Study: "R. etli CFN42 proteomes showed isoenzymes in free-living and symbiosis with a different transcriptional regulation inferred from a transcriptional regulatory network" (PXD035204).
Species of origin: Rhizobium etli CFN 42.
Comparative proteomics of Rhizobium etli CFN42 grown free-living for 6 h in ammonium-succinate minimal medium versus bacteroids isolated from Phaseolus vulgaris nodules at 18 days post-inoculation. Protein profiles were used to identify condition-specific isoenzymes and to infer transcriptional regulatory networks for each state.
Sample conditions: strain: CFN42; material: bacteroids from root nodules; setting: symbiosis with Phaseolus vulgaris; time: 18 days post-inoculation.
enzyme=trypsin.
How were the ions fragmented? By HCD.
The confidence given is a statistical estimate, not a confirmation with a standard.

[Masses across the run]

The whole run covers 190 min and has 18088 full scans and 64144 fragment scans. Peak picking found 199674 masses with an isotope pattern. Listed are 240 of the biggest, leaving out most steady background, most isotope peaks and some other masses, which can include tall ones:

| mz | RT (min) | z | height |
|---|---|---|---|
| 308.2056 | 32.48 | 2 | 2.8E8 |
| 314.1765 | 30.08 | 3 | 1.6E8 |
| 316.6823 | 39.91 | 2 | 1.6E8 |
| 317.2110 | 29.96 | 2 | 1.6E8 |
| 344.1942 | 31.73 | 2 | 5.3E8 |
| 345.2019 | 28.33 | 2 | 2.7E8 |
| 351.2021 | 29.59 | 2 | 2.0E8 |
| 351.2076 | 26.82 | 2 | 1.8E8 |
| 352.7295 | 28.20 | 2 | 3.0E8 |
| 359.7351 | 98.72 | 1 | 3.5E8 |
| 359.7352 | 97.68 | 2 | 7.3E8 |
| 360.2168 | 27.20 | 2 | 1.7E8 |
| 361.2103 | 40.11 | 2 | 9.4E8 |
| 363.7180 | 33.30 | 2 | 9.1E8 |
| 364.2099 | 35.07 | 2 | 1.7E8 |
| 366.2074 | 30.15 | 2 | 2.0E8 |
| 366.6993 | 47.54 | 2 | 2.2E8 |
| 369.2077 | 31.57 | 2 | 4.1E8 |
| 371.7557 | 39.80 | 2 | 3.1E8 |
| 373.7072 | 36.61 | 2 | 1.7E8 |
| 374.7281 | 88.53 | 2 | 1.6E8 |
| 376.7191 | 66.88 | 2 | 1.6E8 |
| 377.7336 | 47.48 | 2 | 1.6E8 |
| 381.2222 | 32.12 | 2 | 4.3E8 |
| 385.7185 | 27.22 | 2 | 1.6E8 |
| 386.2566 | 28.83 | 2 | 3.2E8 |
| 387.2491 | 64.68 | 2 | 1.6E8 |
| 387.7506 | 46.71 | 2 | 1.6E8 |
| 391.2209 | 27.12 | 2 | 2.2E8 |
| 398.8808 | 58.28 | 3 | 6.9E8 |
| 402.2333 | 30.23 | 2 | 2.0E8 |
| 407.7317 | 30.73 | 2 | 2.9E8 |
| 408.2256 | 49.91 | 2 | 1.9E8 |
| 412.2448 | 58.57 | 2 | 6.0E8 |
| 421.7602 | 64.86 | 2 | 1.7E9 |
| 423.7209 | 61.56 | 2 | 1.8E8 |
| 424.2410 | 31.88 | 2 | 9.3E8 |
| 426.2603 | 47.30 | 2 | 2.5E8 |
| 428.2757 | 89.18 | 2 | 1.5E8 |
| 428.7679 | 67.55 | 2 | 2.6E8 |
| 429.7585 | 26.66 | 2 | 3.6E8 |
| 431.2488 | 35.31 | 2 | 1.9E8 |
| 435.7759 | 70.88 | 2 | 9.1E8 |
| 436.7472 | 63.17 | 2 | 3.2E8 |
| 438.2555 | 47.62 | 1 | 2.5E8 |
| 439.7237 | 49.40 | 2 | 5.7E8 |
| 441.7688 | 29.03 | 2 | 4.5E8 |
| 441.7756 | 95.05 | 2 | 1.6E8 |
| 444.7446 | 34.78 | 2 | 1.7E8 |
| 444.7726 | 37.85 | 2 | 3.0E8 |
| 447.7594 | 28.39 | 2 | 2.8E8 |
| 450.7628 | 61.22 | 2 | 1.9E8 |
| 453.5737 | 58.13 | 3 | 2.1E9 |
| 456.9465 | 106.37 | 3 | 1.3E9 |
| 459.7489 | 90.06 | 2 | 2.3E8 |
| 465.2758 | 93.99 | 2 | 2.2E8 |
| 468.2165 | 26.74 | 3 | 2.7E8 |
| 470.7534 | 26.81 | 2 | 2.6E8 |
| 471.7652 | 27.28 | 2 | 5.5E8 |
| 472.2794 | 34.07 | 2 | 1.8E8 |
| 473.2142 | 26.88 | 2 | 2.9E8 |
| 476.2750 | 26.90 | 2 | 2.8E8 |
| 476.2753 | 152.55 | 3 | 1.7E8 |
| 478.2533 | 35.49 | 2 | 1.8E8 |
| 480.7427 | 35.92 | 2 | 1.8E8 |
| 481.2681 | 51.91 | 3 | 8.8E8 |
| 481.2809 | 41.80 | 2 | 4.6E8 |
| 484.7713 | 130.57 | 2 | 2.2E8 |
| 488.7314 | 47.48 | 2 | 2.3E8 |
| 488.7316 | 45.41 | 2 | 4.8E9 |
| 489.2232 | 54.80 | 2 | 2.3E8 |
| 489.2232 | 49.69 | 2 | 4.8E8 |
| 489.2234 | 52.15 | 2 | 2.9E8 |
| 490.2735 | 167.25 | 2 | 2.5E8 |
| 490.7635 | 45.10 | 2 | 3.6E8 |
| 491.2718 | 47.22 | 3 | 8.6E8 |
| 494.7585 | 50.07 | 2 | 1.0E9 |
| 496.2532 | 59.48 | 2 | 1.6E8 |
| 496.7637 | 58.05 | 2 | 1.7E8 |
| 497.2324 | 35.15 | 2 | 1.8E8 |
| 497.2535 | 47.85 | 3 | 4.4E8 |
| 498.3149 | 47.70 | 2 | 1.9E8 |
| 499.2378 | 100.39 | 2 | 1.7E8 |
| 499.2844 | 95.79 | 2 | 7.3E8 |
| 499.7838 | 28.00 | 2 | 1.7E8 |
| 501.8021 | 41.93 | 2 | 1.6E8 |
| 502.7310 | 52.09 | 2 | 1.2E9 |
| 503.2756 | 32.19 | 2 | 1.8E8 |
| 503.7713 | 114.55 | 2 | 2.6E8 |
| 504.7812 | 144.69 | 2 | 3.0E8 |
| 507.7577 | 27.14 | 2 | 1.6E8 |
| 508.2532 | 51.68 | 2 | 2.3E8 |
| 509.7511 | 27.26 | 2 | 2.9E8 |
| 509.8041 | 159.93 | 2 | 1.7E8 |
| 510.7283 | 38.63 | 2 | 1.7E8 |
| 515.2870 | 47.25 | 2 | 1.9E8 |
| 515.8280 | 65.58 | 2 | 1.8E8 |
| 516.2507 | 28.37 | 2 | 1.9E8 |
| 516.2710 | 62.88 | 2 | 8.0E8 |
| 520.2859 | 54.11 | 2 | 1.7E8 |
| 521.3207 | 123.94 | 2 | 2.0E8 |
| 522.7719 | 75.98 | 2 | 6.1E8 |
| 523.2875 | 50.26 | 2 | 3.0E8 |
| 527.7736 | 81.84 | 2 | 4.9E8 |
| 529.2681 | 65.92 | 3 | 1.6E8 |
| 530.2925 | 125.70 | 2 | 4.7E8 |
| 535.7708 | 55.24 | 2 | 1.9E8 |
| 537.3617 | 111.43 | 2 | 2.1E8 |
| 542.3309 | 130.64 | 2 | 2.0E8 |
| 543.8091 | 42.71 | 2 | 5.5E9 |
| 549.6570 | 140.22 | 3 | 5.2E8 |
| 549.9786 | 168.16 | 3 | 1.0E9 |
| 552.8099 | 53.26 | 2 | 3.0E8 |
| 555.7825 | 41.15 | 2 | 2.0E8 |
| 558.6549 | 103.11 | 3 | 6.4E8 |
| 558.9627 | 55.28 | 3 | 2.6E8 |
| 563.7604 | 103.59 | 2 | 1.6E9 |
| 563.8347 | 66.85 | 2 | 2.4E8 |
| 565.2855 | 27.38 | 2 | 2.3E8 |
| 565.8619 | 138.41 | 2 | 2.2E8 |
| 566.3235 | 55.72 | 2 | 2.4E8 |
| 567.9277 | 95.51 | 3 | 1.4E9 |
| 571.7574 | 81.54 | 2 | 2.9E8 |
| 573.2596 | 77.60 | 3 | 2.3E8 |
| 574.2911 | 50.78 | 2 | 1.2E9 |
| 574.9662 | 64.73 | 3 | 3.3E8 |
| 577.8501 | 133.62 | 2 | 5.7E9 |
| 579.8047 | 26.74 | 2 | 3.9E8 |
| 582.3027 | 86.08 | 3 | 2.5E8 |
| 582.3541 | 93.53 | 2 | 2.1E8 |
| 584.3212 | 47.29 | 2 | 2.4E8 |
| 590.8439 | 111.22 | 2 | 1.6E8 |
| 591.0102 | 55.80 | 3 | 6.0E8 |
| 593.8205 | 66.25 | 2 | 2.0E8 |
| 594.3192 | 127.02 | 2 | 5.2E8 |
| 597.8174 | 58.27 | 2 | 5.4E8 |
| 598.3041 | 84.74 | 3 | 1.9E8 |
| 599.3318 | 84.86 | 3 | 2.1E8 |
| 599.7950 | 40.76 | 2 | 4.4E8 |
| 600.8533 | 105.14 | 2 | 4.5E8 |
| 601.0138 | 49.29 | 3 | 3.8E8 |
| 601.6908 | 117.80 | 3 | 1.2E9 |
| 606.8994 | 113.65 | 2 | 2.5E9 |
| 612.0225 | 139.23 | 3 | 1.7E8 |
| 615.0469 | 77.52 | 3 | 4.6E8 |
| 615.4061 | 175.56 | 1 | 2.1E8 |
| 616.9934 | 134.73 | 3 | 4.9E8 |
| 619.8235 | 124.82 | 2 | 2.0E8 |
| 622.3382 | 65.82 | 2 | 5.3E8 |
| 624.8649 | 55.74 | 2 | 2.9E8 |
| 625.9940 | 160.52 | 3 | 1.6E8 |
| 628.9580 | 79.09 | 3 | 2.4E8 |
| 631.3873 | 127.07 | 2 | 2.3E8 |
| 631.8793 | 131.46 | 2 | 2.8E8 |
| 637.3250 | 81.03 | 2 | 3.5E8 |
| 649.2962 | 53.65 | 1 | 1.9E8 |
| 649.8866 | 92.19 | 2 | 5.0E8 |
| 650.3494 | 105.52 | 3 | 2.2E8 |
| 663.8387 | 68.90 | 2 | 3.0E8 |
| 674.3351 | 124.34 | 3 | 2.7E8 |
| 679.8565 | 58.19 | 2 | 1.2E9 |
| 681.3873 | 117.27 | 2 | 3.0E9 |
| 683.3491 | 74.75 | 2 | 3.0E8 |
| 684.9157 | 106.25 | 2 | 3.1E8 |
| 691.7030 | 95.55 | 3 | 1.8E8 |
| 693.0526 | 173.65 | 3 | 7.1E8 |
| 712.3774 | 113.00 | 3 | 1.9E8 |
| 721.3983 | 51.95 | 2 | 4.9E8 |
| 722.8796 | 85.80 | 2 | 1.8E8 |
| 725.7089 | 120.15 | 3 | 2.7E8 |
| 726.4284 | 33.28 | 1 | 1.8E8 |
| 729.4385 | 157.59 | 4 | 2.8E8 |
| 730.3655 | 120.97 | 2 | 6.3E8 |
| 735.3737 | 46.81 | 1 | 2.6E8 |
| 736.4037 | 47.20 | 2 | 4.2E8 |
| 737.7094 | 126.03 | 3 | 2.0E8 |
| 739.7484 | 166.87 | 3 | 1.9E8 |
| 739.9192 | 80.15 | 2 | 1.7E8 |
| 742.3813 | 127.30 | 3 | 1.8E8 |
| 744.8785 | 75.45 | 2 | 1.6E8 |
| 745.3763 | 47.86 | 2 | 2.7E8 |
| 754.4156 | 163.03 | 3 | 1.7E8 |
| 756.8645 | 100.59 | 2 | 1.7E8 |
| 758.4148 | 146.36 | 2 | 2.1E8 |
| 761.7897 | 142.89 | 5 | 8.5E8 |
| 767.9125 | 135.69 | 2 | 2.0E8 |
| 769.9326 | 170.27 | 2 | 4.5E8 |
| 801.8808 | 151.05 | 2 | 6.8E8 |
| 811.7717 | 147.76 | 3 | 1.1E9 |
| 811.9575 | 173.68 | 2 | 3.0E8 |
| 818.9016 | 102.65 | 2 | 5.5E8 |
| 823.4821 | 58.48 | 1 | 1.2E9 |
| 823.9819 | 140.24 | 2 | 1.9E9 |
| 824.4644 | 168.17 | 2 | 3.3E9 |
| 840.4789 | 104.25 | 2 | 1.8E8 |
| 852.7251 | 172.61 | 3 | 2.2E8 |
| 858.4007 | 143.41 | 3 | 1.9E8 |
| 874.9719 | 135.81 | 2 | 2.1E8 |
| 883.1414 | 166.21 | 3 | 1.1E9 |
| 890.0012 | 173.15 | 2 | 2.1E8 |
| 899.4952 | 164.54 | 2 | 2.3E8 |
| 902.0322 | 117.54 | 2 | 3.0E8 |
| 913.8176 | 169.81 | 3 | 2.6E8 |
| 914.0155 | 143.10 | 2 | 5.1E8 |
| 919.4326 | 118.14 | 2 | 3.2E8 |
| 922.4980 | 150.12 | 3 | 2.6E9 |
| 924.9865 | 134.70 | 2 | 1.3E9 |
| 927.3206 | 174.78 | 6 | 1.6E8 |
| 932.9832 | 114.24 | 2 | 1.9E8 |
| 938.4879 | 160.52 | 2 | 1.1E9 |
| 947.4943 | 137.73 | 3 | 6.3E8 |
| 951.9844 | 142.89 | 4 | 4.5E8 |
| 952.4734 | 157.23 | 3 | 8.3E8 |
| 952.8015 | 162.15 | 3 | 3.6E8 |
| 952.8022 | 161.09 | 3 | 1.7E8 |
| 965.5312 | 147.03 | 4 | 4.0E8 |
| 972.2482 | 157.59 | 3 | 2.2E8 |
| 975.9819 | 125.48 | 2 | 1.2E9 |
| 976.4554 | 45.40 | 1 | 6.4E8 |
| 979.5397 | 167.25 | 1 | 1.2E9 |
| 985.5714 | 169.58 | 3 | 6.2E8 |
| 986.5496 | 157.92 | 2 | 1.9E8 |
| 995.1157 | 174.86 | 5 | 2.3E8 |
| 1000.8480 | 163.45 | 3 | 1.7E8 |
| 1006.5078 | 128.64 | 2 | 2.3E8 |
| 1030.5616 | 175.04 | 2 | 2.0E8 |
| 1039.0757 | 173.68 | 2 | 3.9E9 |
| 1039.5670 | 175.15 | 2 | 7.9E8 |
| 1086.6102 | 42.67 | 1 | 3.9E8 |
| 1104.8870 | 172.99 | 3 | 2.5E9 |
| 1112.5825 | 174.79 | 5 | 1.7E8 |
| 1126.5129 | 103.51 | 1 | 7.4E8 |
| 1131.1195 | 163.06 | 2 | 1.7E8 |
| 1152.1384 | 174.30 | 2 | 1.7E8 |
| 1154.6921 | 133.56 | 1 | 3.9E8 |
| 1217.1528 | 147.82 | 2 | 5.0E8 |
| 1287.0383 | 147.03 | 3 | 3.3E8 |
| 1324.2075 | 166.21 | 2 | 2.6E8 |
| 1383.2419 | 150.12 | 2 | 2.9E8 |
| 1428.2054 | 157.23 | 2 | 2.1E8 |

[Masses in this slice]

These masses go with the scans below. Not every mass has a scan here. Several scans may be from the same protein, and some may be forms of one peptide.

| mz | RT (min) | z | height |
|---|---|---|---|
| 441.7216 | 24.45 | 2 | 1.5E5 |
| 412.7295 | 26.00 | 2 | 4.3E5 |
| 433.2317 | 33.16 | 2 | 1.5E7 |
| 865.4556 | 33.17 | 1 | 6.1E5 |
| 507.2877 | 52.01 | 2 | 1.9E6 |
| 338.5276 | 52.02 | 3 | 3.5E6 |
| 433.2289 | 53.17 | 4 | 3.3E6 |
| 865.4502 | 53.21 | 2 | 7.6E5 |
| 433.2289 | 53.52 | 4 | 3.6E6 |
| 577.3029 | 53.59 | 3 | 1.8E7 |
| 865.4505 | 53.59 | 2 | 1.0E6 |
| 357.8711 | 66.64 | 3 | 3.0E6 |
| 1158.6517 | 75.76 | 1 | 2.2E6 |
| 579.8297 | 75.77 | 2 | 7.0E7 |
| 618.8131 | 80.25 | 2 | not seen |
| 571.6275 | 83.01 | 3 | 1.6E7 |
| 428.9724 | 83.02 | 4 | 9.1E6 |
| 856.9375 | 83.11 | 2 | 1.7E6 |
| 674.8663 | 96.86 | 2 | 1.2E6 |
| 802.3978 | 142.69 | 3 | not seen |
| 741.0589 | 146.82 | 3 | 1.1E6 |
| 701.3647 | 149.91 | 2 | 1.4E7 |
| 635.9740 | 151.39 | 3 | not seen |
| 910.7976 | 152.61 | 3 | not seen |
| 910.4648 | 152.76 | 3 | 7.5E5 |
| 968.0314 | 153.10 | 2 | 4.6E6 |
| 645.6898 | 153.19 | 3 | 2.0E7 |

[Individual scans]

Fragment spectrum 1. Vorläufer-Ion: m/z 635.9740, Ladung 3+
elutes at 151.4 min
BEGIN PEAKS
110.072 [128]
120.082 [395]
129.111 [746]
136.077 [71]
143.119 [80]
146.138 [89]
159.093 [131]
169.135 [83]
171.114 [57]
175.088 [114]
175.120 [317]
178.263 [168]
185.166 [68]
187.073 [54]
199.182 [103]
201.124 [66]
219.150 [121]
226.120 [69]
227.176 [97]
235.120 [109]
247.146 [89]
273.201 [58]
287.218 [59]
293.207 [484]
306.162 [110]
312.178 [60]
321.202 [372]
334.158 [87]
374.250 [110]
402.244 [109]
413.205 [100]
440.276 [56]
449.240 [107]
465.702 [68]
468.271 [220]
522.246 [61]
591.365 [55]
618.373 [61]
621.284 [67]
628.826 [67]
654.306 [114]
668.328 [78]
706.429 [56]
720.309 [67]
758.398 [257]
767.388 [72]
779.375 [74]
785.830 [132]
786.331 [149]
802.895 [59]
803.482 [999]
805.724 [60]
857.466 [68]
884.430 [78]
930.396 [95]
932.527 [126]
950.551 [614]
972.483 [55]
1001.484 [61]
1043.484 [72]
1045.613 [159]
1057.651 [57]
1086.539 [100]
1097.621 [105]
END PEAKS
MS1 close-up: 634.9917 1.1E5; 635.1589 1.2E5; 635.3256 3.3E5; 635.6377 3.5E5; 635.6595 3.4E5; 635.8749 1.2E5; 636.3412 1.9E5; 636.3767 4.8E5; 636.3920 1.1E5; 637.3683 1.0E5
Potential peptides:
1. EGEFWAVNDVGFELHR as its M+1 isotope - 90%
From: Polysaccharide ABC transporter, ATP-binding protein (wzt, Q2KC68)
Peak annotations:
  110.07 immonium H
  120.08 immonium F
  159.09 immonium W
  175.12 y1
  187.07 b2
  312.18 y2
  628.83 y11++
  720.31 b6
  758.40 y6
  857.47 y7
  1086.54 y9

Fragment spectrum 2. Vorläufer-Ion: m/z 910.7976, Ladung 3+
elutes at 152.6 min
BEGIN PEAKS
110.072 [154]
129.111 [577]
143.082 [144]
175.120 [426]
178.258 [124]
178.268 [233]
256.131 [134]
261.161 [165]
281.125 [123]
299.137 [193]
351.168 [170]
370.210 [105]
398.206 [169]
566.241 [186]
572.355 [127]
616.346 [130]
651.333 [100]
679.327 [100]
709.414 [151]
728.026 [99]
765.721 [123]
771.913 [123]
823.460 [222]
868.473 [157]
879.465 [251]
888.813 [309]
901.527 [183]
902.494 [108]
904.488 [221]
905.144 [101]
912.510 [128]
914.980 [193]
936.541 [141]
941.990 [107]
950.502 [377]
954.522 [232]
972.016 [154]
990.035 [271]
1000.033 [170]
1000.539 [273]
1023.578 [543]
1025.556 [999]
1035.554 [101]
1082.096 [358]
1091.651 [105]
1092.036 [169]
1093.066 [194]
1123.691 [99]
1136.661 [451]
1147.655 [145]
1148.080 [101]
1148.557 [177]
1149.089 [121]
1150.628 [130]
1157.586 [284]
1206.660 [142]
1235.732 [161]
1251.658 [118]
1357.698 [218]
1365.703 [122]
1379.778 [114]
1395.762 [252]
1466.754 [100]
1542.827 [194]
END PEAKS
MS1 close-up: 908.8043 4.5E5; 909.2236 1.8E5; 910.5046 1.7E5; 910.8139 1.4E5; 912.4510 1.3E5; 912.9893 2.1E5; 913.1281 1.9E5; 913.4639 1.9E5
Potential peptides:
1. AASSVEDAVAASQFC(+57.02)VLSLNHANIVR as its M+1 isotope - 99%
From: Probable 6-phosphogluconatedehydrogenase protein (RHE_PC00146, Q2K1J2)
Peak annotations:
  110.07 immonium H
  143.08 b2
  175.12 y1
  299.14 b4-H2O
  398.21 b5-H2O
  572.36 y5
  709.41 y6
  771.91 y13++
  823.46 y7
  879.47 y15++
  914.98 y16++
  936.54 y8
  941.99 y17-NH3++
  950.50 y17++
  1000.03 y18++
  1000.54 y18++ 13C
  1023.58 y9
  1035.55 y19++
  1093.07 y20++
  1136.66 y10
  1149.09 y21-NH3++
  1157.59 y21++
  1235.73 y11
  1395.76 y12
  1542.83 y13

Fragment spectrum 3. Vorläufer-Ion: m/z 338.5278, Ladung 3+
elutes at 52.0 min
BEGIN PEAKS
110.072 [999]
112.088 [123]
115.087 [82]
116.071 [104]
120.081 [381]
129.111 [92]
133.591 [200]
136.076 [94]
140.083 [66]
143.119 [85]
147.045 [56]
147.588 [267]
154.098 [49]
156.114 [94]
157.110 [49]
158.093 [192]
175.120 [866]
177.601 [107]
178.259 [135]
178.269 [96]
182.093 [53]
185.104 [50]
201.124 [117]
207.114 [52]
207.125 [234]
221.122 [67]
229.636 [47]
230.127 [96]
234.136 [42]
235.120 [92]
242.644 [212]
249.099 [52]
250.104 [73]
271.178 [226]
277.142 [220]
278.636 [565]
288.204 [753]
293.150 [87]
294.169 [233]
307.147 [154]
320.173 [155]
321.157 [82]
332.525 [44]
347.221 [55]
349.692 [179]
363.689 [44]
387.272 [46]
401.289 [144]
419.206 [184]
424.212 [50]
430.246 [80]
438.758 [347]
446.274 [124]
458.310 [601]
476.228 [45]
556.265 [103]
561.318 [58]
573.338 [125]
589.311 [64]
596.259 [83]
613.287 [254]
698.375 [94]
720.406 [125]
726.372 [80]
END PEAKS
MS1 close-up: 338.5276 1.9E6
Potential peptides:
1. HRFDGLLR - 99%
From: L-seryl-tRNA(Ser) selenium transferase protein (selA, Q2K0Y3)
Peak annotations:
  110.07 immonium H
  112.09 immonium R-NH3
  120.08 immonium F
  147.59 b2++
  157.11 y1-H2O
  158.09 y1-NH3
  175.12 y1
  221.12 b3++
  271.18 y2-NH3
  277.14 b2-NH3
  278.64 b4++
  288.20 y2
  294.17 b2
  307.15 b5++
  332.53 p-H2O+++
  363.69 b6++
  401.29 y3
  419.21 internal-RFD
  424.21 b3-NH3
  430.25 y7-NH3++
  438.76 y7++
  458.31 y4
  476.23 internal-RFDG
  556.27 b4
  573.34 y5
  596.26 b5-NH3
  613.29 b5
  698.38 a6
  720.41 y6
  726.37 b6

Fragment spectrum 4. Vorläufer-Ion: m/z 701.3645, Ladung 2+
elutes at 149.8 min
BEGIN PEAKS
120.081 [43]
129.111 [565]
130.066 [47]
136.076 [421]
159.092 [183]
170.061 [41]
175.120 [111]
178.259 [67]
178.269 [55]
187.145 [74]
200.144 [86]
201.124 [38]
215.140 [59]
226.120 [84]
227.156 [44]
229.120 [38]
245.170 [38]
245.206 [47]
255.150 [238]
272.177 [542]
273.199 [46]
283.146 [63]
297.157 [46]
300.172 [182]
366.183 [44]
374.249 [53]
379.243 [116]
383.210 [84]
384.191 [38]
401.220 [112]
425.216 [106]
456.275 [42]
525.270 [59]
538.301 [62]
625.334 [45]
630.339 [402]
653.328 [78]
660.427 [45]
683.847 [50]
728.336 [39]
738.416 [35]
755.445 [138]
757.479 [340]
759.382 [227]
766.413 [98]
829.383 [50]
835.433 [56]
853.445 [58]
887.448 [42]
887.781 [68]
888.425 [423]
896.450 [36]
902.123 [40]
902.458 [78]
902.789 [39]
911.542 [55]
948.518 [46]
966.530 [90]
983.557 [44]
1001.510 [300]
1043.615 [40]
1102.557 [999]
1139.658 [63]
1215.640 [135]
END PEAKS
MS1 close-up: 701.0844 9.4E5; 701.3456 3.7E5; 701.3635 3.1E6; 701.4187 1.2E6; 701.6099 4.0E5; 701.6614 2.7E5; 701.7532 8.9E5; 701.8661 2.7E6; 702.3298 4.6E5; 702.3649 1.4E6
Potential peptides:
1. WLTLEEPTWAR - 99%
From: ABC transporter involved in Fe-S cluster assembly, permease protein (sufB, Q2K803)
Peak annotations:
  159.09 immonium W
  175.12 y1
  187.15 internal-LT-CO
  215.14 internal-LT
  272.18 a2
  300.17 b2
  383.21 b3-H2O
  401.22 b3
  625.33 b5-H2O
  630.34 y5
  759.38 y6
  888.43 y7
  1001.51 y8
  1102.56 y9
  1215.64 y10

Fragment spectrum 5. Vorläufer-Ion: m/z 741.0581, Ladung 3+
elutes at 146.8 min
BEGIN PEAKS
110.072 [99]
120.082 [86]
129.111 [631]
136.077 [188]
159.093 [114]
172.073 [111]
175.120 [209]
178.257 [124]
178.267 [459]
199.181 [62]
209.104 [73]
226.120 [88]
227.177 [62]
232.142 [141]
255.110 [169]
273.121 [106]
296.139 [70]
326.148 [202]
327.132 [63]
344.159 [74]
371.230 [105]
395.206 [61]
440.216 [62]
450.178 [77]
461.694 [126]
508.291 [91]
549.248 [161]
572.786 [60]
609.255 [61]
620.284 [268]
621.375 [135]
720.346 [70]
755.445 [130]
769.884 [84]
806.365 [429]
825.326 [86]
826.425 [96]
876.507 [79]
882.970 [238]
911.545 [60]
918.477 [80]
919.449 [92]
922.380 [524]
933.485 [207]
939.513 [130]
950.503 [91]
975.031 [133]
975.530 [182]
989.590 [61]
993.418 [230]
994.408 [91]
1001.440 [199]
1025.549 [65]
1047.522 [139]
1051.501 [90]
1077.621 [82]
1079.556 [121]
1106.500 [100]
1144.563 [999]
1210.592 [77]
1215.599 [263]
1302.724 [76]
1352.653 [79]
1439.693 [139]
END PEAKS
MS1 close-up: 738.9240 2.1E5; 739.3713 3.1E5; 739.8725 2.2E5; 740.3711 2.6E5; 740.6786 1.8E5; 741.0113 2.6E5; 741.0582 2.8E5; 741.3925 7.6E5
Potential peptides:
1. NGTAIILVSHAPGAIWAVC(+57.02)DR - 99%
From: Polysaccharide ABC transporter, ATP-binding protein (wzt, Q2KC68)
Peak annotations:
  110.07 immonium H
  159.09 immonium W
  172.07 b2
  175.12 y1
  199.18 internal-II-CO
  209.10 internal-HA
  226.12 internal-APG
  227.18 internal-II
  255.11 b3-H2O
  273.12 b3
  296.14 internal-SHA
  326.15 b4-H2O
  327.13 b4-NH3
  344.16 b4
  395.21 internal-VSHA
  440.22 b5-NH3
  450.18 y3
  549.25 y4
  572.79 y10++
  620.28 y5
  720.35 y13++
  769.88 y14++
  806.37 y6
  826.43 y15++
  882.97 y16++
  919.45 y7
  939.51 y17++
  975.03 y18++
  975.53 y18++ 13C
  1025.55 y19++
  1144.56 y10
  1215.60 y11
  1302.72 b14
  1352.65 y12
  1439.69 y13
Probably mixed in: AAVMQADAGADIIAPSEMMDGR [z=3] - y2 232.14, y5 609.26, y7 825.33, y8 922.38, y9 993.42, b11 1001.44, y10 1106.50

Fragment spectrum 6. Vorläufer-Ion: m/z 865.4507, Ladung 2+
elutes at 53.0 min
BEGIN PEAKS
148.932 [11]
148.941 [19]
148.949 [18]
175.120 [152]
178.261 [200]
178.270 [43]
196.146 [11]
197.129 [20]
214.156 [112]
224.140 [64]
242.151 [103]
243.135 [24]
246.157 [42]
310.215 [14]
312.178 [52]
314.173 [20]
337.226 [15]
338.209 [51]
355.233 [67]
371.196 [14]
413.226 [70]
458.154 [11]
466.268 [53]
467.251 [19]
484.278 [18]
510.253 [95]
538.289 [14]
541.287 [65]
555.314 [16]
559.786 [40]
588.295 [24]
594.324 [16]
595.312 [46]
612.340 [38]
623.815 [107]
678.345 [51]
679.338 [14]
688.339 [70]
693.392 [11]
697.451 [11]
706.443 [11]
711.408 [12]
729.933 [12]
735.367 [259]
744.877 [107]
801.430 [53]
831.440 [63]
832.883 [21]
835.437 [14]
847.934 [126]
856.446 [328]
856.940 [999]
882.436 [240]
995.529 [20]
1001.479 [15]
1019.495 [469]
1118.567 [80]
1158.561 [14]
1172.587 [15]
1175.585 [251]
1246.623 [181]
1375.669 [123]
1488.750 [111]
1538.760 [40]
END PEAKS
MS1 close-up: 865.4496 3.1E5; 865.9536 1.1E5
Potential peptides:
1. QLLEAGVHFGHQTHR - 99%
From: Small ribosomal subunit protein uS2 (rpsB, Q2K8Y7)
Peak annotations:
  175.12 y1
  214.16 a2
  224.14 b2-H2O
  242.15 b2
  243.14 internal-LE
  312.18 y2
  314.17 internal-LEA
  337.23 b3-H2O
  338.21 b3-NH3
  355.23 b3
  371.20 internal-LEAG
  413.23 y3
  466.27 b4-H2O
  467.25 b4-NH3
  484.28 b4
  510.25 y8++
  538.29 b5-NH3
  541.29 y4
  555.31 b5
  559.79 y9++
  588.30 y10++
  594.32 b6-H2O
  595.31 b11++
  612.34 b6
  623.82 y11++
  678.35 y5
  679.34 y12-H2O++
  688.34 y12++
  693.39 b7-H2O
  711.41 b7
  735.37 y6
  744.88 y13++
  801.43 y14++
  831.44 b8-NH3
  856.45 p-H2O++
  856.94 p-NH3++
  882.44 y7
  995.53 b9
  1001.48 y8-H2O
  1019.50 y8
  1118.57 y9
  1158.56 y10-NH3
  1172.59 b11-NH3
  1175.59 y10
  1246.62 y11
  1375.67 y12
  1488.75 y13
  1538.76 b14-NH3

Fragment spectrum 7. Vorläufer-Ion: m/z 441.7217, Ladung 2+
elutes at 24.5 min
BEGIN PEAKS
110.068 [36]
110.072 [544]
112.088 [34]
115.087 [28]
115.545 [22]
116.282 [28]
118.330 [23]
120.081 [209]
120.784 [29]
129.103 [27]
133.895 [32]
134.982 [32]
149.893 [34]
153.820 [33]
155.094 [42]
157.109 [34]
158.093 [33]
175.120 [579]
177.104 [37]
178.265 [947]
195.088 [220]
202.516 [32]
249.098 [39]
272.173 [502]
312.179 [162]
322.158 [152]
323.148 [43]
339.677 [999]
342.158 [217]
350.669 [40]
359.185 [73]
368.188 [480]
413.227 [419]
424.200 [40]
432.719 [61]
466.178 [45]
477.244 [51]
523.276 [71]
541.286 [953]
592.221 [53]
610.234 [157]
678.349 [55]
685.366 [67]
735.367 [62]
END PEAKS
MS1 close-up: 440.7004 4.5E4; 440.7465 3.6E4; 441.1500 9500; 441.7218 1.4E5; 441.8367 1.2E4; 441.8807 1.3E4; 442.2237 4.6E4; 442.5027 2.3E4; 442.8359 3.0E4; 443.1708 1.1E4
Relative to scan 6, the neutral mass is about 847.46 Da lighter. The peaks in common include scan 6's y1, y2, y3, y4, y5 and y6.
Potential peptides:
1. FGHQTHR - 99%
From: Small ribosomal subunit protein uS2 (rpsB, Q2K8Y7)
Peak annotations:
  110.07 immonium H
  112.09 immonium R-NH3
  120.08 immonium F
  157.11 y1-H2O
  158.09 y1-NH3
  175.12 y1
  177.10 a2
  195.09 internal-GH
  312.18 y2
  323.15 internal-GHQ
  339.68 y5++
  342.16 b3
  359.19 y6-H2O++
  368.19 y6++
  413.23 y3
  432.72 p-H2O++
  523.28 y4-H2O
  541.29 y4
  678.35 y5
  735.37 y6

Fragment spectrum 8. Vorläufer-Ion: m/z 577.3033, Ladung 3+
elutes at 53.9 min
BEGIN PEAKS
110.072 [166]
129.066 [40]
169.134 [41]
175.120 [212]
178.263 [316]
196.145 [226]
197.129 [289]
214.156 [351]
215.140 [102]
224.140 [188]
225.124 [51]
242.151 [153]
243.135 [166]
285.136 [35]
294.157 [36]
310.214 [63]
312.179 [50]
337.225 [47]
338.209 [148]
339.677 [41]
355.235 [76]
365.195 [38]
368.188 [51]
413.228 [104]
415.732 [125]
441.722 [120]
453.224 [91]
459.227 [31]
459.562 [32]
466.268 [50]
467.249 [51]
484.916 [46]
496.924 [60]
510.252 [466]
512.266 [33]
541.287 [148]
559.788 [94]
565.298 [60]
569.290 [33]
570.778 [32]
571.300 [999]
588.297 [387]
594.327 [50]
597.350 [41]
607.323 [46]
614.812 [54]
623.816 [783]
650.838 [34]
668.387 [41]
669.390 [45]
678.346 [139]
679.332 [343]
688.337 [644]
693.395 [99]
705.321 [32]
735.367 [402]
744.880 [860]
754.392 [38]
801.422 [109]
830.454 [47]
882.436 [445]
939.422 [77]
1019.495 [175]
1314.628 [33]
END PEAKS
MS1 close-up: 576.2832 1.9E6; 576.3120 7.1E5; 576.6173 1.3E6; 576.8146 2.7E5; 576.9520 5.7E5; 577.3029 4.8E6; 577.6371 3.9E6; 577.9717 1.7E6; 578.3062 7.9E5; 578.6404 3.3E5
The same neutral mass as scan 6, at another charge. Recurring here: scan 6's y8, y8++, y9++, y10++, y11++, y12++, y13++ and y14++.
Potential peptides:
1. QLLEAGVHFGHQTHR - 99%
From: Small ribosomal subunit protein uS2 (rpsB, Q2K8Y7)
Peak annotations:
  110.07 immonium H
  129.07 internal-AG
  175.12 y1
  214.16 a2
  215.14 internal-LE-CO
  224.14 b2-H2O
  225.12 b2-NH3
  242.15 b2
  243.14 internal-LE
  285.14 internal-HF
  294.16 internal-GVH
  312.18 y2
  337.23 b3-H2O
  338.21 b3-NH3
  339.68 y5++
  355.24 b3
  365.20 internal-AGVH
  368.19 y6++
  413.23 y3
  415.73 b8-H2O++
  441.72 y7++
  459.23 y12+++
  459.56 y12+++ 13C
  466.27 b4-H2O
  467.25 b4-NH3
  496.92 y13+++
  510.25 y8++
  541.29 y4
  559.79 y9++
  571.30 p-H2O+++
  588.30 y10++
  594.33 b6-H2O
  614.81 y11-H2O++
  623.82 y11++
  678.35 y5
  679.33 y12-H2O++
  688.34 y12++
  693.40 b7-H2O
  735.37 y6
  744.88 y13++
  801.42 y14++
  830.45 b8-H2O
  882.44 y7
  1019.50 y8

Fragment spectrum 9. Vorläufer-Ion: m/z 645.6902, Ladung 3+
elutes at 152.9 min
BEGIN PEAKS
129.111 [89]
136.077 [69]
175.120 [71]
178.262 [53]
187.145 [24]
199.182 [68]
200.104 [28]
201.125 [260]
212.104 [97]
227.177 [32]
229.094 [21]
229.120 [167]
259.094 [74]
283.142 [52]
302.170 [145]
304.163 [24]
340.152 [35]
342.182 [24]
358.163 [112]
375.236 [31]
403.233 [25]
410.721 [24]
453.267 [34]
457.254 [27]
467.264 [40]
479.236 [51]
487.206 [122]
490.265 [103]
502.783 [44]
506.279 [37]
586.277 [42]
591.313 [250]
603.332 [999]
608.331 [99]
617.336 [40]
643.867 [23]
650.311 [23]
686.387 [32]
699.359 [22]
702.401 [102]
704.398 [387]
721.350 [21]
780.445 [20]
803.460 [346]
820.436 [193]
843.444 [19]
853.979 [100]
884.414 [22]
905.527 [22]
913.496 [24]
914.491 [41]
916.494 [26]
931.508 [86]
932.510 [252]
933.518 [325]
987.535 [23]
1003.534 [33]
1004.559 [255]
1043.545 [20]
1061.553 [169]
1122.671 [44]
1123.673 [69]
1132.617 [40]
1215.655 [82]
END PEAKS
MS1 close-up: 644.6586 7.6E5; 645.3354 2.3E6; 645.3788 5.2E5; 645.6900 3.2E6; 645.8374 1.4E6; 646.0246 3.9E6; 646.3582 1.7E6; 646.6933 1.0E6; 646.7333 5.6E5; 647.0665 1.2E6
Potential peptides:
1. NNIHIIDLAQTVPMLSR - 99%
From: Small ribosomal subunit protein uS2 (rpsB, Q2K8Y7)
Peak annotations:
  175.12 y1
  199.18 internal-II-CO
  200.10 internal-AQ
  201.13 internal-TV
  227.18 internal-II
  229.09 b2
  302.17 y5++
  342.18 b3
  375.24 y3
  410.72 b7++
  457.25 y8-H2O++
  467.26 b8++
  479.24 b4
  502.78 b9++
  506.28 y4
  603.33 y5
  608.33 b11-H2O++
  617.34 b11++
  702.40 y6
  820.44 b7
  905.53 a8
  913.50 y8-H2O
  916.49 b8-NH3
  931.51 y8
  933.52 b8
  987.54 b9-NH3
  1004.56 b9
  1132.62 b10
  1215.66 b11-H2O
Probably mixed in: DLEEVLTSVER [z=2] - b2 229.12, y2 304.16, b3 358.16, y3 403.23, b4 487.21, y4 490.27, b5 586.28, y5 591.31, b6 699.36, y6 704.40, y8 932.51, y9 1061.55

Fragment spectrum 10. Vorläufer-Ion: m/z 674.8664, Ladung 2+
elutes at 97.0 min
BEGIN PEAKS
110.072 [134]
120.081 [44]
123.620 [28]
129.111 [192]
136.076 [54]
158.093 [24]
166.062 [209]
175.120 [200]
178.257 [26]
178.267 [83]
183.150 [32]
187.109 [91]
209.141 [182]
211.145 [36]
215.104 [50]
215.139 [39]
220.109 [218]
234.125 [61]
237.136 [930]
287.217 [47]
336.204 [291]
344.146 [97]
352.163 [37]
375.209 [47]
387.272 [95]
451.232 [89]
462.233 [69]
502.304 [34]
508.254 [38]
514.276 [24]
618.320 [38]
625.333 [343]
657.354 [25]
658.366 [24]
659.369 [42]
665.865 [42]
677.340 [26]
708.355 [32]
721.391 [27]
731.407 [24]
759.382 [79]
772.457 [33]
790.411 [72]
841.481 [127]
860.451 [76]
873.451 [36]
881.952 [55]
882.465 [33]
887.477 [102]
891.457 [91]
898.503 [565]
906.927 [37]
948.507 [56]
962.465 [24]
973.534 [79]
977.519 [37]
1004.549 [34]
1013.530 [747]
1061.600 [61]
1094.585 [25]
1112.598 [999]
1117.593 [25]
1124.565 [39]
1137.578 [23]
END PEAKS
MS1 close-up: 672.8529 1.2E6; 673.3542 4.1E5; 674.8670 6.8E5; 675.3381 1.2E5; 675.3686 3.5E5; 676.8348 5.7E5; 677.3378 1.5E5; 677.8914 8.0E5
Potential peptides:
1. VHVDGPIEDVIR - 99%
From: Polysaccharide ABC transporter, ATP-binding protein (wzt, Q2KC68)
Peak annotations:
  110.07 immonium H
  158.09 y1-NH3
  175.12 y1
  183.15 internal-PI-CO
  187.11 internal-VD-CO
  209.14 a2
  211.15 internal-PI
  215.10 internal-VD
  237.14 b2
  336.20 b3
  344.15 internal-EDV
  352.16 internal-HVD
  387.27 y3
  451.23 b4
  502.30 y4
  508.25 b5
  625.33 y11++
  665.87 p-H2O++
  841.48 y7
  898.50 y8
  962.47 b9
  1013.53 y9
  1094.59 y10-H2O
  1112.60 y10

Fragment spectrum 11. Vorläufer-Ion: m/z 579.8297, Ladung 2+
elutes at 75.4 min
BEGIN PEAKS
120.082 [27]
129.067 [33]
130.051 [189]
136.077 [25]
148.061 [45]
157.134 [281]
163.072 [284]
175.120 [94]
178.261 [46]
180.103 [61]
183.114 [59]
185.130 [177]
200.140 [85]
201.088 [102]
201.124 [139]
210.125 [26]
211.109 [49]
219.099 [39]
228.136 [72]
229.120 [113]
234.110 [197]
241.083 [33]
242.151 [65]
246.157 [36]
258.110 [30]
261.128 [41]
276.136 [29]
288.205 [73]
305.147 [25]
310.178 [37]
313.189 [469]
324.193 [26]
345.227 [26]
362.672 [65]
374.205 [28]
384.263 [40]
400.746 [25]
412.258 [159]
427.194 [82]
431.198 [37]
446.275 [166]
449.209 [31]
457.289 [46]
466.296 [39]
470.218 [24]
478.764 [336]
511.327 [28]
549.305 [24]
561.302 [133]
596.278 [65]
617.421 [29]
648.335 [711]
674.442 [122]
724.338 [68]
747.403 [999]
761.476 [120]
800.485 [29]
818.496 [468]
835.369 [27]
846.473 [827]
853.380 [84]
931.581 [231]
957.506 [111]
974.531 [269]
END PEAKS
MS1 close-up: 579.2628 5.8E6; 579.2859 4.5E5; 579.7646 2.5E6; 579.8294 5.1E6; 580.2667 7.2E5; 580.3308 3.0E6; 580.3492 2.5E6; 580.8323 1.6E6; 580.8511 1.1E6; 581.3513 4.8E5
Potential peptides:
1. ALQVVSDTVAR - 99%
From: Small ribosomal subunit protein uS2 (rpsB, Q2K8Y7)
Peak annotations:
  157.13 a2
  175.12 y1
  183.11 internal-TV-H2O
  185.13 b2
  200.14 internal-QV-CO
  201.12 internal-TV
  228.14 internal-QV
  242.15 internal-LQ
  246.16 y2
  313.19 b3
  345.23 y3
  374.21 y7++
  384.26 a4
  412.26 b4
  446.28 y4
  478.76 y9-H2O++
  511.33 b5
  561.30 y5
  648.34 y6
  747.40 y7
  846.47 y8
  957.51 y9-NH3
  974.53 y9

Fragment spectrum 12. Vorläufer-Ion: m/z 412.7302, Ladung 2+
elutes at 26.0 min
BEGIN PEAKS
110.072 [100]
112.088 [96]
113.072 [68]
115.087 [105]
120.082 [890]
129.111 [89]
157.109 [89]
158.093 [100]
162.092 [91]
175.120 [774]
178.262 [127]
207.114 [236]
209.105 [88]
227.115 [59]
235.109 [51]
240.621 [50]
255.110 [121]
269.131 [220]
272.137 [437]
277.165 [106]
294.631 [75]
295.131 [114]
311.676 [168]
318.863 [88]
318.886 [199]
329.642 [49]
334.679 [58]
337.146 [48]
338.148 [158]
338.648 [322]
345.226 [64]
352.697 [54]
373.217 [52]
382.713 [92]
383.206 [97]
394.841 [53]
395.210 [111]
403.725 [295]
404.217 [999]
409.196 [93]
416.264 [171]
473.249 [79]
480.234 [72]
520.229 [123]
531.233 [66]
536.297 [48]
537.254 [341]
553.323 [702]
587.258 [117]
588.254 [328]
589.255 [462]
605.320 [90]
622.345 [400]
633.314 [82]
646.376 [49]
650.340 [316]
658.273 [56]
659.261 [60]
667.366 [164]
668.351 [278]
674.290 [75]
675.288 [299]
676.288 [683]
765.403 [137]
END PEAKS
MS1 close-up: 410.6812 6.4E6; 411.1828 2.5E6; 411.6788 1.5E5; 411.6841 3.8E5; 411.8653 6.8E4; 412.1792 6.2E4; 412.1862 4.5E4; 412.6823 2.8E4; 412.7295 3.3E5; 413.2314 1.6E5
Potential peptides:
1. RDHAGIR - 99%
From: L-seryl-tRNA(Ser) selenium transferase protein (selA, Q2K0Y3)
Peak annotations:
  110.07 immonium H
  112.09 immonium R-NH3
  157.11 y1-H2O
  158.09 y1-NH3
  175.12 y1
  209.11 internal-HA
  240.62 b4++
  255.11 b2-NH3
  269.13 b5++
  272.14 b2
  277.17 y5++
  334.68 y6++
  345.23 y3
  403.73 p-H2O++
  404.22 p-NH3++
  409.20 b3
  416.26 y4
  480.23 b4
  520.23 b5-NH3
  536.30 y5-NH3
  537.25 b5
  553.32 y5
  622.35 a6
  633.31 b6-NH3
  650.34 b6
  668.35 y6

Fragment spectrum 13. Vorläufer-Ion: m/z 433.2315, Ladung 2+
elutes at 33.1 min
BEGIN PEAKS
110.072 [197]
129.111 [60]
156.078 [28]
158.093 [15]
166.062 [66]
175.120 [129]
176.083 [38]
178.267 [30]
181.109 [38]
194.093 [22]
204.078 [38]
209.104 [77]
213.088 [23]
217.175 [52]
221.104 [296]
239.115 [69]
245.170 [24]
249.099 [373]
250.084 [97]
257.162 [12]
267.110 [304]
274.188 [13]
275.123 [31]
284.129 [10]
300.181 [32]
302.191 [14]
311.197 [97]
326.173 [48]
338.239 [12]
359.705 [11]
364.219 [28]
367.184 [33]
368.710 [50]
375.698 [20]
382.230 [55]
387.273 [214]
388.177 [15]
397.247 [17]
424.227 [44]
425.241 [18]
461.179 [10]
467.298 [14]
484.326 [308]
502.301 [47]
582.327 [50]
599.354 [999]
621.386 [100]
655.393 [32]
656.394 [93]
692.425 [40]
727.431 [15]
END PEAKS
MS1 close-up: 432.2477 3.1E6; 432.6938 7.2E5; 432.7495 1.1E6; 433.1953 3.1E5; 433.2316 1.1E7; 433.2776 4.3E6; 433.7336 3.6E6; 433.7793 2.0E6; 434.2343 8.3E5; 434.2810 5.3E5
Potential peptides:
1. EHPDLVR - 99%
From: ABC transporter involved in Fe-S cluster assembly, permease protein (sufB, Q2K803)
Peak annotations:
  110.07 immonium H
  158.09 y1-NH3
  175.12 y1
  213.09 internal-PD
  239.12 a2
  249.10 b2-H2O
  257.16 y2-NH3
  267.11 b2
  274.19 y2
  300.18 y5++
  326.17 internal-PDL
  359.71 y6-H2O++
  368.71 y6++
  387.27 y3
  424.23 p-H2O++
  425.24 internal-PDLV
  461.18 b4-H2O
  502.30 y4
  582.33 y5-NH3
  599.35 y5

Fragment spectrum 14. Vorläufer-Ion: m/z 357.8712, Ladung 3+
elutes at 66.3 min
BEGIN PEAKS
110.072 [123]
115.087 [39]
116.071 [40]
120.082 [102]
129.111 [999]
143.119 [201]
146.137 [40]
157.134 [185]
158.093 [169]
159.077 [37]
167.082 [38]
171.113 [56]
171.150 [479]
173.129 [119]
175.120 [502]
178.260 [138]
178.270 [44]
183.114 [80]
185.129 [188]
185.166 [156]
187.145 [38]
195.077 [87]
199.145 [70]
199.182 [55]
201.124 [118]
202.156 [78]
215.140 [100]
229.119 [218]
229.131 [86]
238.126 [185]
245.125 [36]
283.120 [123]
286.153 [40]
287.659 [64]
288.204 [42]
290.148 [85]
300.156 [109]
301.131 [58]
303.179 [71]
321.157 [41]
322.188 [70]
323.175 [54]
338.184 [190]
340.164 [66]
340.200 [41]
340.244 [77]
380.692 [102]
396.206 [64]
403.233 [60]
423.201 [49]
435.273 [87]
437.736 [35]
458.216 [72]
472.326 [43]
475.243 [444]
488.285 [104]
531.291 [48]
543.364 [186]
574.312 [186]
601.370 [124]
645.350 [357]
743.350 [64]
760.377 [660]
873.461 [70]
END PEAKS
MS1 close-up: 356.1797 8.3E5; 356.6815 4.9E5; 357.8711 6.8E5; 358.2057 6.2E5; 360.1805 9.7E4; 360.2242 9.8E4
Potential peptides:
1. VVLDAVHYR - 99%
From: Polysaccharide ABC transporter, ATP-binding protein (wzt, Q2KC68)
Peak annotations:
  110.07 immonium H
  143.12 internal-AV-CO
  158.09 y1-NH3
  171.11 internal-AV
  171.15 a2
  175.12 y1
  199.15 b2
  201.12 internal-LD-CO
  229.12 internal-LD
  238.13 y3++
  287.66 y4++
  300.16 internal-LDA
  301.13 internal-HY
  321.16 y2-NH3
  323.18 y5++
  338.18 y2
  380.69 y6++
  423.20 internal-DAVH
  458.22 y3-NH3
  475.24 y3
  574.31 y4
  645.35 y5
  743.35 y6-NH3
  760.38 y6
  873.46 y7

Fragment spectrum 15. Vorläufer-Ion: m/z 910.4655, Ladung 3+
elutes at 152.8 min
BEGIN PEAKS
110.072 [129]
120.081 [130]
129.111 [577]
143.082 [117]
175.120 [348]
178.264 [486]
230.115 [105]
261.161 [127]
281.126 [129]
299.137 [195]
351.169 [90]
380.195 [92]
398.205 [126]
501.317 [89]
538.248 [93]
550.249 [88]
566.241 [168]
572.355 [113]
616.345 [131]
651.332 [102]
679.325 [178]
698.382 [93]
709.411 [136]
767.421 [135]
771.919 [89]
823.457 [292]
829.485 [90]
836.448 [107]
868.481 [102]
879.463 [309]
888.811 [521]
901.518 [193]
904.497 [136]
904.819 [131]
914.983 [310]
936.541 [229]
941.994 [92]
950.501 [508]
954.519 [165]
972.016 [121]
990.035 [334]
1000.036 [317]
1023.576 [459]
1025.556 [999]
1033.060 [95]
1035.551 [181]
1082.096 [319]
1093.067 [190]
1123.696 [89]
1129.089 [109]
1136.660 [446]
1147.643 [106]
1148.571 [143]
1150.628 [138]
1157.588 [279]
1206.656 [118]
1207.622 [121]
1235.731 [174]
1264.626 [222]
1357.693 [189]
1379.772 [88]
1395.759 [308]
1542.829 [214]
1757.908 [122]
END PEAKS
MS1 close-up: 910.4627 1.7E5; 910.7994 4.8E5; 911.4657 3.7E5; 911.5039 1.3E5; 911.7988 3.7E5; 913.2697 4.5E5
Potential peptides:
1. AASSVEDAVAASQFC(+57.02)VLSLNHANIVR - 99%
From: Probable 6-phosphogluconatedehydrogenase protein (RHE_PC00146, Q2K1J2)
Peak annotations:
  110.07 immonium H
  120.08 immonium F
  143.08 b2
  175.12 y1
  230.12 b3
  299.14 b4-H2O
  398.21 b5-H2O
  501.32 y4
  572.36 y5
  698.38 y12++
  709.41 y6
  771.92 y13++
  823.46 y7
  879.46 y15++
  914.98 y16++
  936.54 y8
  941.99 y17-NH3++
  950.50 y17++
  1000.04 y18++
  1023.58 y9
  1035.55 y19++
  1093.07 y20++
  1136.66 y10
  1157.59 y21++
  1235.73 y11
  1395.76 y12
  1542.83 y13
  1757.91 y15

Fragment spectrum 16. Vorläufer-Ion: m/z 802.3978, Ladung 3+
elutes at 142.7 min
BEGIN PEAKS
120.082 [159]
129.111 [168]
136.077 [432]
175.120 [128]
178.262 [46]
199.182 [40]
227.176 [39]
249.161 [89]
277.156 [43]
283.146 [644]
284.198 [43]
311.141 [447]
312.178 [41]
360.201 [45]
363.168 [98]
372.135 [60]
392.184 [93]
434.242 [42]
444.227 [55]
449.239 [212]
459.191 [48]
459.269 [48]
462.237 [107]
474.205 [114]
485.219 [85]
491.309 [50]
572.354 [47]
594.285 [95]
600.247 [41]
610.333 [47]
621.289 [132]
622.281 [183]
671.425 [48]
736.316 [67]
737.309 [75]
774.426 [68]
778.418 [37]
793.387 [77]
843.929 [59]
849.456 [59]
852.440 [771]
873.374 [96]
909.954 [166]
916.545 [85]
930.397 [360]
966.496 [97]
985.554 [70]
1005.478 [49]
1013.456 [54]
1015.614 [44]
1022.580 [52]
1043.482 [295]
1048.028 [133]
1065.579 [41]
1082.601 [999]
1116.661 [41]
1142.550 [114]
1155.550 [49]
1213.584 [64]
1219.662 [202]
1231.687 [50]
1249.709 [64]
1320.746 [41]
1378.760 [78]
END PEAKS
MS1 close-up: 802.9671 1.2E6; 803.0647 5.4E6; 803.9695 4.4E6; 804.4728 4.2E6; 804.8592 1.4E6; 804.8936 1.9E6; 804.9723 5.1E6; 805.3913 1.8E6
Potential peptides:
1. YFYLDPC(+57.02)NLHPGQEVIVANR - 99%
From: L-seryl-tRNA(Ser) selenium transferase protein (selA, Q2K0Y3)
Peak annotations:
  120.08 immonium F
  136.08 immonium Y
  175.12 y1
  249.16 internal-YL-CO
  277.16 internal-YL
  283.15 a2
  284.20 internal-IVA
  311.14 b2
  360.20 y3
  372.14 internal-PC(+57.02)N
  392.18 internal-YLD
  459.27 y4
  474.21 b3
  485.22 internal-PC(+57.02)NL
  572.35 y5
  610.33 y11++
  622.28 internal-PC(+57.02)NLH
  671.43 y6
  843.93 y15-NH3++
  852.44 y15++
  909.95 y16++
  966.50 y17++
  985.55 y9
  1048.03 y18++
  1065.58 y10-NH3
  1082.60 y10
  1219.66 y11

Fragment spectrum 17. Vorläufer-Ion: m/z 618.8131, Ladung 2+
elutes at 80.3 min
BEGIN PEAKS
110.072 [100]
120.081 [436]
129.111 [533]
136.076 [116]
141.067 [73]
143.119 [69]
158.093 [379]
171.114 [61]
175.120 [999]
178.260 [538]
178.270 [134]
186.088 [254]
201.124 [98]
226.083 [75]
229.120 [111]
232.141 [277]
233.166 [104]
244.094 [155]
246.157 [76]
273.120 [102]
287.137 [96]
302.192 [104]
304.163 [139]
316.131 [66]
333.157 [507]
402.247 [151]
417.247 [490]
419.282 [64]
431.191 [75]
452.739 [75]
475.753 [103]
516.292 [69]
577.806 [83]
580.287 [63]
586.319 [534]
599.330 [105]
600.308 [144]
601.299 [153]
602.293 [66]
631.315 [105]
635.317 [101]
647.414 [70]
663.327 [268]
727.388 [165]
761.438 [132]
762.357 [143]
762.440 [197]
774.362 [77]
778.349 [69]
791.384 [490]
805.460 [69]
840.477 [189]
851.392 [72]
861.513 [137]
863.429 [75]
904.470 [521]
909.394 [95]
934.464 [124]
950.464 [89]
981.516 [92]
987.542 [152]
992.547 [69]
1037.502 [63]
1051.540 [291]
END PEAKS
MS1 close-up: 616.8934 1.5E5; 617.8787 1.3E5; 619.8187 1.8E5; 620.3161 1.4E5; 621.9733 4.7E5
Potential peptides:
1. NAFLQNM(+15.99)GIGR - 99%
From: L-seryl-tRNA(Ser) selenium transferase protein (selA, Q2K0Y3)
Peak annotations:
  120.08 immonium F
  143.12 internal-GI-CO
  158.09 a2
  171.11 internal-GI
  175.12 y1
  186.09 b2
  232.14 y2
  316.13 b3-NH3
  333.16 b3
  402.25 y4
  452.74 y8++
  599.33 y6-CH4SO
  663.33 y6
  727.39 y7-CH4SO
  774.36 y7-NH3
  791.38 y7
  840.48 y8-CH4SO
  904.47 y8
  987.54 y9-CH4SO
  1051.54 y9

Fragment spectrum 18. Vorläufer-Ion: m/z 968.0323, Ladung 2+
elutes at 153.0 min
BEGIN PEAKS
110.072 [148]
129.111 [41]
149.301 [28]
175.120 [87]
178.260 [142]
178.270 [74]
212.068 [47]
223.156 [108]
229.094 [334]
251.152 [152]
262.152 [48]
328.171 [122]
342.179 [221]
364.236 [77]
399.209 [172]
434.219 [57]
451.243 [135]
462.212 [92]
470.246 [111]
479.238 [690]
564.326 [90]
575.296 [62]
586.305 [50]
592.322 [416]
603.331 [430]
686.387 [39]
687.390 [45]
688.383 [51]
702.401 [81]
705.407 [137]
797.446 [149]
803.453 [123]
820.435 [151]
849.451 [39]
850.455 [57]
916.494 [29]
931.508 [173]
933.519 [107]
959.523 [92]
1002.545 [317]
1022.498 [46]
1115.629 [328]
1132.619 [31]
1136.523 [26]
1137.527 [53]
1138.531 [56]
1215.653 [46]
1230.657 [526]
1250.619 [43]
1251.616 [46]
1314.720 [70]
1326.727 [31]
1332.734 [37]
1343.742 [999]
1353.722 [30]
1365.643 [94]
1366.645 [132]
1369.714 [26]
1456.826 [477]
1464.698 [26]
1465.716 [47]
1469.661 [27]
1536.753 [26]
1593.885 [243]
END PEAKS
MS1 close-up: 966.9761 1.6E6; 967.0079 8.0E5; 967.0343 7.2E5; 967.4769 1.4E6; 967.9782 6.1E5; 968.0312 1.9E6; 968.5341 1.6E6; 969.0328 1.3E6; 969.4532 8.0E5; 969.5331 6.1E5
Same neutral mass as scan 9, at another charge and at about the same time. Recurring here: scan 9's b4, b7, b8, b10, y1, y5, y6 and y8.
Potential peptides:
1. NNIHIIDLAQTVPMLSR - 99%
From: Small ribosomal subunit protein uS2 (rpsB, Q2K8Y7)
Peak annotations:
  110.07 immonium H
  175.12 y1
  212.07 b2-NH3
  223.16 internal-IH-CO
  229.09 b2
  251.15 internal-IH
  262.15 y2
  328.17 internal-VPM
  342.18 b3
  364.24 internal-IHI
  451.24 a4
  462.21 b4-NH3
  479.24 b4
  564.33 a5
  575.30 b5-NH3
  586.31 y5-NH3
  592.32 b5
  603.33 y5
  687.39 b6-H2O
  688.38 b6-NH3
  702.40 y6
  705.41 b6
  797.45 y14++
  803.45 y7
  820.44 b7
  916.49 b8-NH3
  931.51 y8
  933.52 b8
  959.52 p-NH3++
  1002.55 y9
  1115.63 y10
  1132.62 b10
  1215.65 b11-H2O
  1230.66 y11
  1314.72 b12-H2O
  1326.73 y12-NH3
  1332.73 b12
  1343.74 y12
  1456.83 y13
  1593.89 y14

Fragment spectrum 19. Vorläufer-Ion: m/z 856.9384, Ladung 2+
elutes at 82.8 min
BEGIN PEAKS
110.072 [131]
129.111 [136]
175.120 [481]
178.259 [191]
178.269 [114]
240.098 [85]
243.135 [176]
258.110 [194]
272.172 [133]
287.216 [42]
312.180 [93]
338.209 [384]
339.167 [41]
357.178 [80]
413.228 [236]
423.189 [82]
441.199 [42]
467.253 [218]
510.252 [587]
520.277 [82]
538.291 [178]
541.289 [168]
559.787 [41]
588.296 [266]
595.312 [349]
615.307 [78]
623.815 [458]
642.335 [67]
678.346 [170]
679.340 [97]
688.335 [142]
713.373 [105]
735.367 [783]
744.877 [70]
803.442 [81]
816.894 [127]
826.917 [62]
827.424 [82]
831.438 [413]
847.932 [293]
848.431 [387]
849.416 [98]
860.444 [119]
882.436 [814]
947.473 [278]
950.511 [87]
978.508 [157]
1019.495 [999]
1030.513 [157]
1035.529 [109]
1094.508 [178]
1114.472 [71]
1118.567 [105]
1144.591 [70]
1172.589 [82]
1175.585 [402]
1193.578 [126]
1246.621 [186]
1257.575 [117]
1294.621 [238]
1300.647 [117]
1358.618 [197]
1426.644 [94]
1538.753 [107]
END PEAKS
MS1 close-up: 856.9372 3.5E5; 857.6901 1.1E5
Compared with scan 6, this peptide measures about 17.02 Da lighter. The peaks in common include that scan's y9, y9++, y10, y10++, y11, y11++, y12++ and y13++. Shifted by that mass: that scan's b3 to 338.21, b4 to 467.25, b5 to 538.29, b6 to 595.31, b9 to 978.51.
Potential peptides:
1. (-17.03)-QLLEAGVHFGHQTHR - 99%
From: Small ribosomal subunit protein uS2 (rpsB, Q2K8Y7)
Peak annotations:
  110.07 immonium H
  175.12 y1
  240.10 internal-EAG-H2O
  243.14 internal-LE
  258.11 internal-EAG
  312.18 y2
  338.21 b3
  357.18 internal-EAGV
  413.23 y3
  467.25 b4
  510.25 y8++
  520.28 b5-H2O
  538.29 b5
  541.29 y4
  559.79 y9++
  588.30 y10++
  595.31 b6
  615.31 y11-NH3++
  623.82 y11++
  678.35 y5
  688.34 y12++
  735.37 y6
  744.88 y13++
  803.44 a8
  831.44 b8
  847.93 p-H2O++
  848.43 p-NH3++
  882.44 y7
  950.51 a9
  978.51 b9
  1019.50 y8
  1035.53 b10
  1118.57 y9
  1144.59 a11
  1172.59 b11
  1175.59 y10
  1246.62 y11
  1300.65 b12
  1538.75 b14

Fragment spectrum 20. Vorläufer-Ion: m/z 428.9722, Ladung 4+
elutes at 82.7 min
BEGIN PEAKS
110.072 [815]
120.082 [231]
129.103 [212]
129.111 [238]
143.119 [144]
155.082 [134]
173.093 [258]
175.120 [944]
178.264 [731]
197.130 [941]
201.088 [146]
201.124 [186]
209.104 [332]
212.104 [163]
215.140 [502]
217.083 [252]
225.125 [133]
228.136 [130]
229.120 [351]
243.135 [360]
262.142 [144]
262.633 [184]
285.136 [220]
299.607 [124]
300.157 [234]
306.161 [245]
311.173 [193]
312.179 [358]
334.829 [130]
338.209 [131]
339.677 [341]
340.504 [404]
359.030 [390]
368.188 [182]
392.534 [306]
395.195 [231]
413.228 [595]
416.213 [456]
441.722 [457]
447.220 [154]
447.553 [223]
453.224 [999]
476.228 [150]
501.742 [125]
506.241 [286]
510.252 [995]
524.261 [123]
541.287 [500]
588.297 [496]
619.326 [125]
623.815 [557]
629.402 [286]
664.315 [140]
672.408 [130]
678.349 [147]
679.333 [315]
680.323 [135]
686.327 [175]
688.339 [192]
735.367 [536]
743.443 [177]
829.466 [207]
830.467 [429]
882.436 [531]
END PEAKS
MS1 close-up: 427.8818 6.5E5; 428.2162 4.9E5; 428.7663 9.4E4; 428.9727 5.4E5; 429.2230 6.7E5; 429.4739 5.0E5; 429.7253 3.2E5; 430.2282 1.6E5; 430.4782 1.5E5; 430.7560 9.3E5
Same neutral mass as scan 19, at another charge and at about the same time. The peaks in common include scan 19's y4, y5, y6, y7, y8++, y10++, y11++ and y12++.
Potential peptides:
1. (-17.03)-QLLEAGVHFGHQTHR - 99%
From: Small ribosomal subunit protein uS2 (rpsB, Q2K8Y7)
Peak annotations:
  110.07 immonium H
  120.08 immonium F
  173.09 internal-EA-CO
  175.12 y1
  197.13 a2
  201.09 internal-EA
  215.14 internal-LE-CO
  225.13 b2
  228.14 internal-AGV
  243.14 internal-LE
  262.14 y4-H2O++
  262.63 y4-NH3++
  285.14 internal-HF
  312.18 y2
  338.21 b3
  339.68 y5++
  340.50 y8+++
  368.19 y6++
  392.53 y10+++
  413.23 y3
  416.21 y11+++
  441.72 y7++
  501.74 y8-NH3++
  510.25 y8++
  524.26 y4-NH3
  541.29 y4
  588.30 y10++
  623.82 y11++
  678.35 y5
  679.33 y12-H2O++
  688.34 y12++
  735.37 y6
  882.44 y7

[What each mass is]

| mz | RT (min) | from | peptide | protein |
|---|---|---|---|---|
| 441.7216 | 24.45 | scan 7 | FGHQTHR | rpsB |
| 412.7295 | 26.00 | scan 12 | RDHAGIR | selA |
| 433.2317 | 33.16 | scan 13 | EHPDLVR | sufB |
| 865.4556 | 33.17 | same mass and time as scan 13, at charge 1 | EHPDLVR | sufB |
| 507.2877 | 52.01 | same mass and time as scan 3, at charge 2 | HRFDGLLR | selA |
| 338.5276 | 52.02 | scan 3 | HRFDGLLR | selA |
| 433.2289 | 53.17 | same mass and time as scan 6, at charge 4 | QLLEAGVHFGHQTHR | rpsB |
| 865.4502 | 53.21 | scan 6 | QLLEAGVHFGHQTHR | rpsB |
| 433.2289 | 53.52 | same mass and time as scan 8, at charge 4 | QLLEAGVHFGHQTHR | rpsB |
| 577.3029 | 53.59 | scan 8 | QLLEAGVHFGHQTHR | rpsB |
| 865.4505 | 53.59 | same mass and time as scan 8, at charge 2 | QLLEAGVHFGHQTHR | rpsB |
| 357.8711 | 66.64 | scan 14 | VVLDAVHYR | wzt |
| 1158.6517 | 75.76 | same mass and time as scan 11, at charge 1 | ALQVVSDTVAR | rpsB |
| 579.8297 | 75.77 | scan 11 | ALQVVSDTVAR | rpsB |
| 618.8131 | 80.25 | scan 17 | NAFLQNM(+15.99)GIGR | selA |
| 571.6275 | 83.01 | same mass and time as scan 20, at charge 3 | (-17.03)-QLLEAGVHFGHQTHR | rpsB |
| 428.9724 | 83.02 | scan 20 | (-17.03)-QLLEAGVHFGHQTHR | rpsB |
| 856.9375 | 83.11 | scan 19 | (-17.03)-QLLEAGVHFGHQTHR | rpsB |
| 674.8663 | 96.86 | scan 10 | VHVDGPIEDVIR | wzt |
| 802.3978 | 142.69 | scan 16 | YFYLDPC(+57.02)NLHPGQEVIVANR | selA |
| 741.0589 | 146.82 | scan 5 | NGTAIILVSHAPGAIWAVC(+57.02)DR | wzt |
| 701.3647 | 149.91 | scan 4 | WLTLEEPTWAR | sufB |
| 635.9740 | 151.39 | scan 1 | EGEFWAVNDVGFELHR as its M+1 isotope | wzt |
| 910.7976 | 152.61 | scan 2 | AASSVEDAVAASQFC(+57.02)VLSLNHANIVR as its M+1 isotope | Probable 6-phosphogluconatedehydrogenase protein (Q2K1J2) |
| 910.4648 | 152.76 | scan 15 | AASSVEDAVAASQFC(+57.02)VLSLNHANIVR | Probable 6-phosphogluconatedehydrogenase protein (Q2K1J2) |
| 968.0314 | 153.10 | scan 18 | NNIHIIDLAQTVPMLSR | rpsB |
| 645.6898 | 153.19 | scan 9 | NNIHIIDLAQTVPMLSR | rpsB |

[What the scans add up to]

- Scans 1, 5, 10 and 14: 4 peptides of Polysaccharide ABC transporter, ATP-binding protein (wzt, Q2KC68). These scans cover residues 48-63, 207-227, 236-247 and 340-348 of its 443 residues.
- Scans 3, 12, 16 and 17: 4 peptides of L-seryl-tRNA(Ser) selenium transferase protein (selA, Q2K0Y3). These scans cover residues 232-242, 264-270, 344-363 and 388-395 of its 398 residues.
- Scans 4 and 13: 2 peptides of ABC transporter involved in Fe-S cluster assembly, permease protein (sufB, Q2K803). These scans cover residues 65-75 and 168-174 of its 489 residues.
- Scans 6, 7, 8, 9, 11, 18, 19 and 20: 4 peptides of Small ribosomal subunit protein uS2 (rpsB, Q2K8Y7). These scans cover residues 10-24 and 38-65 of its 255 residues.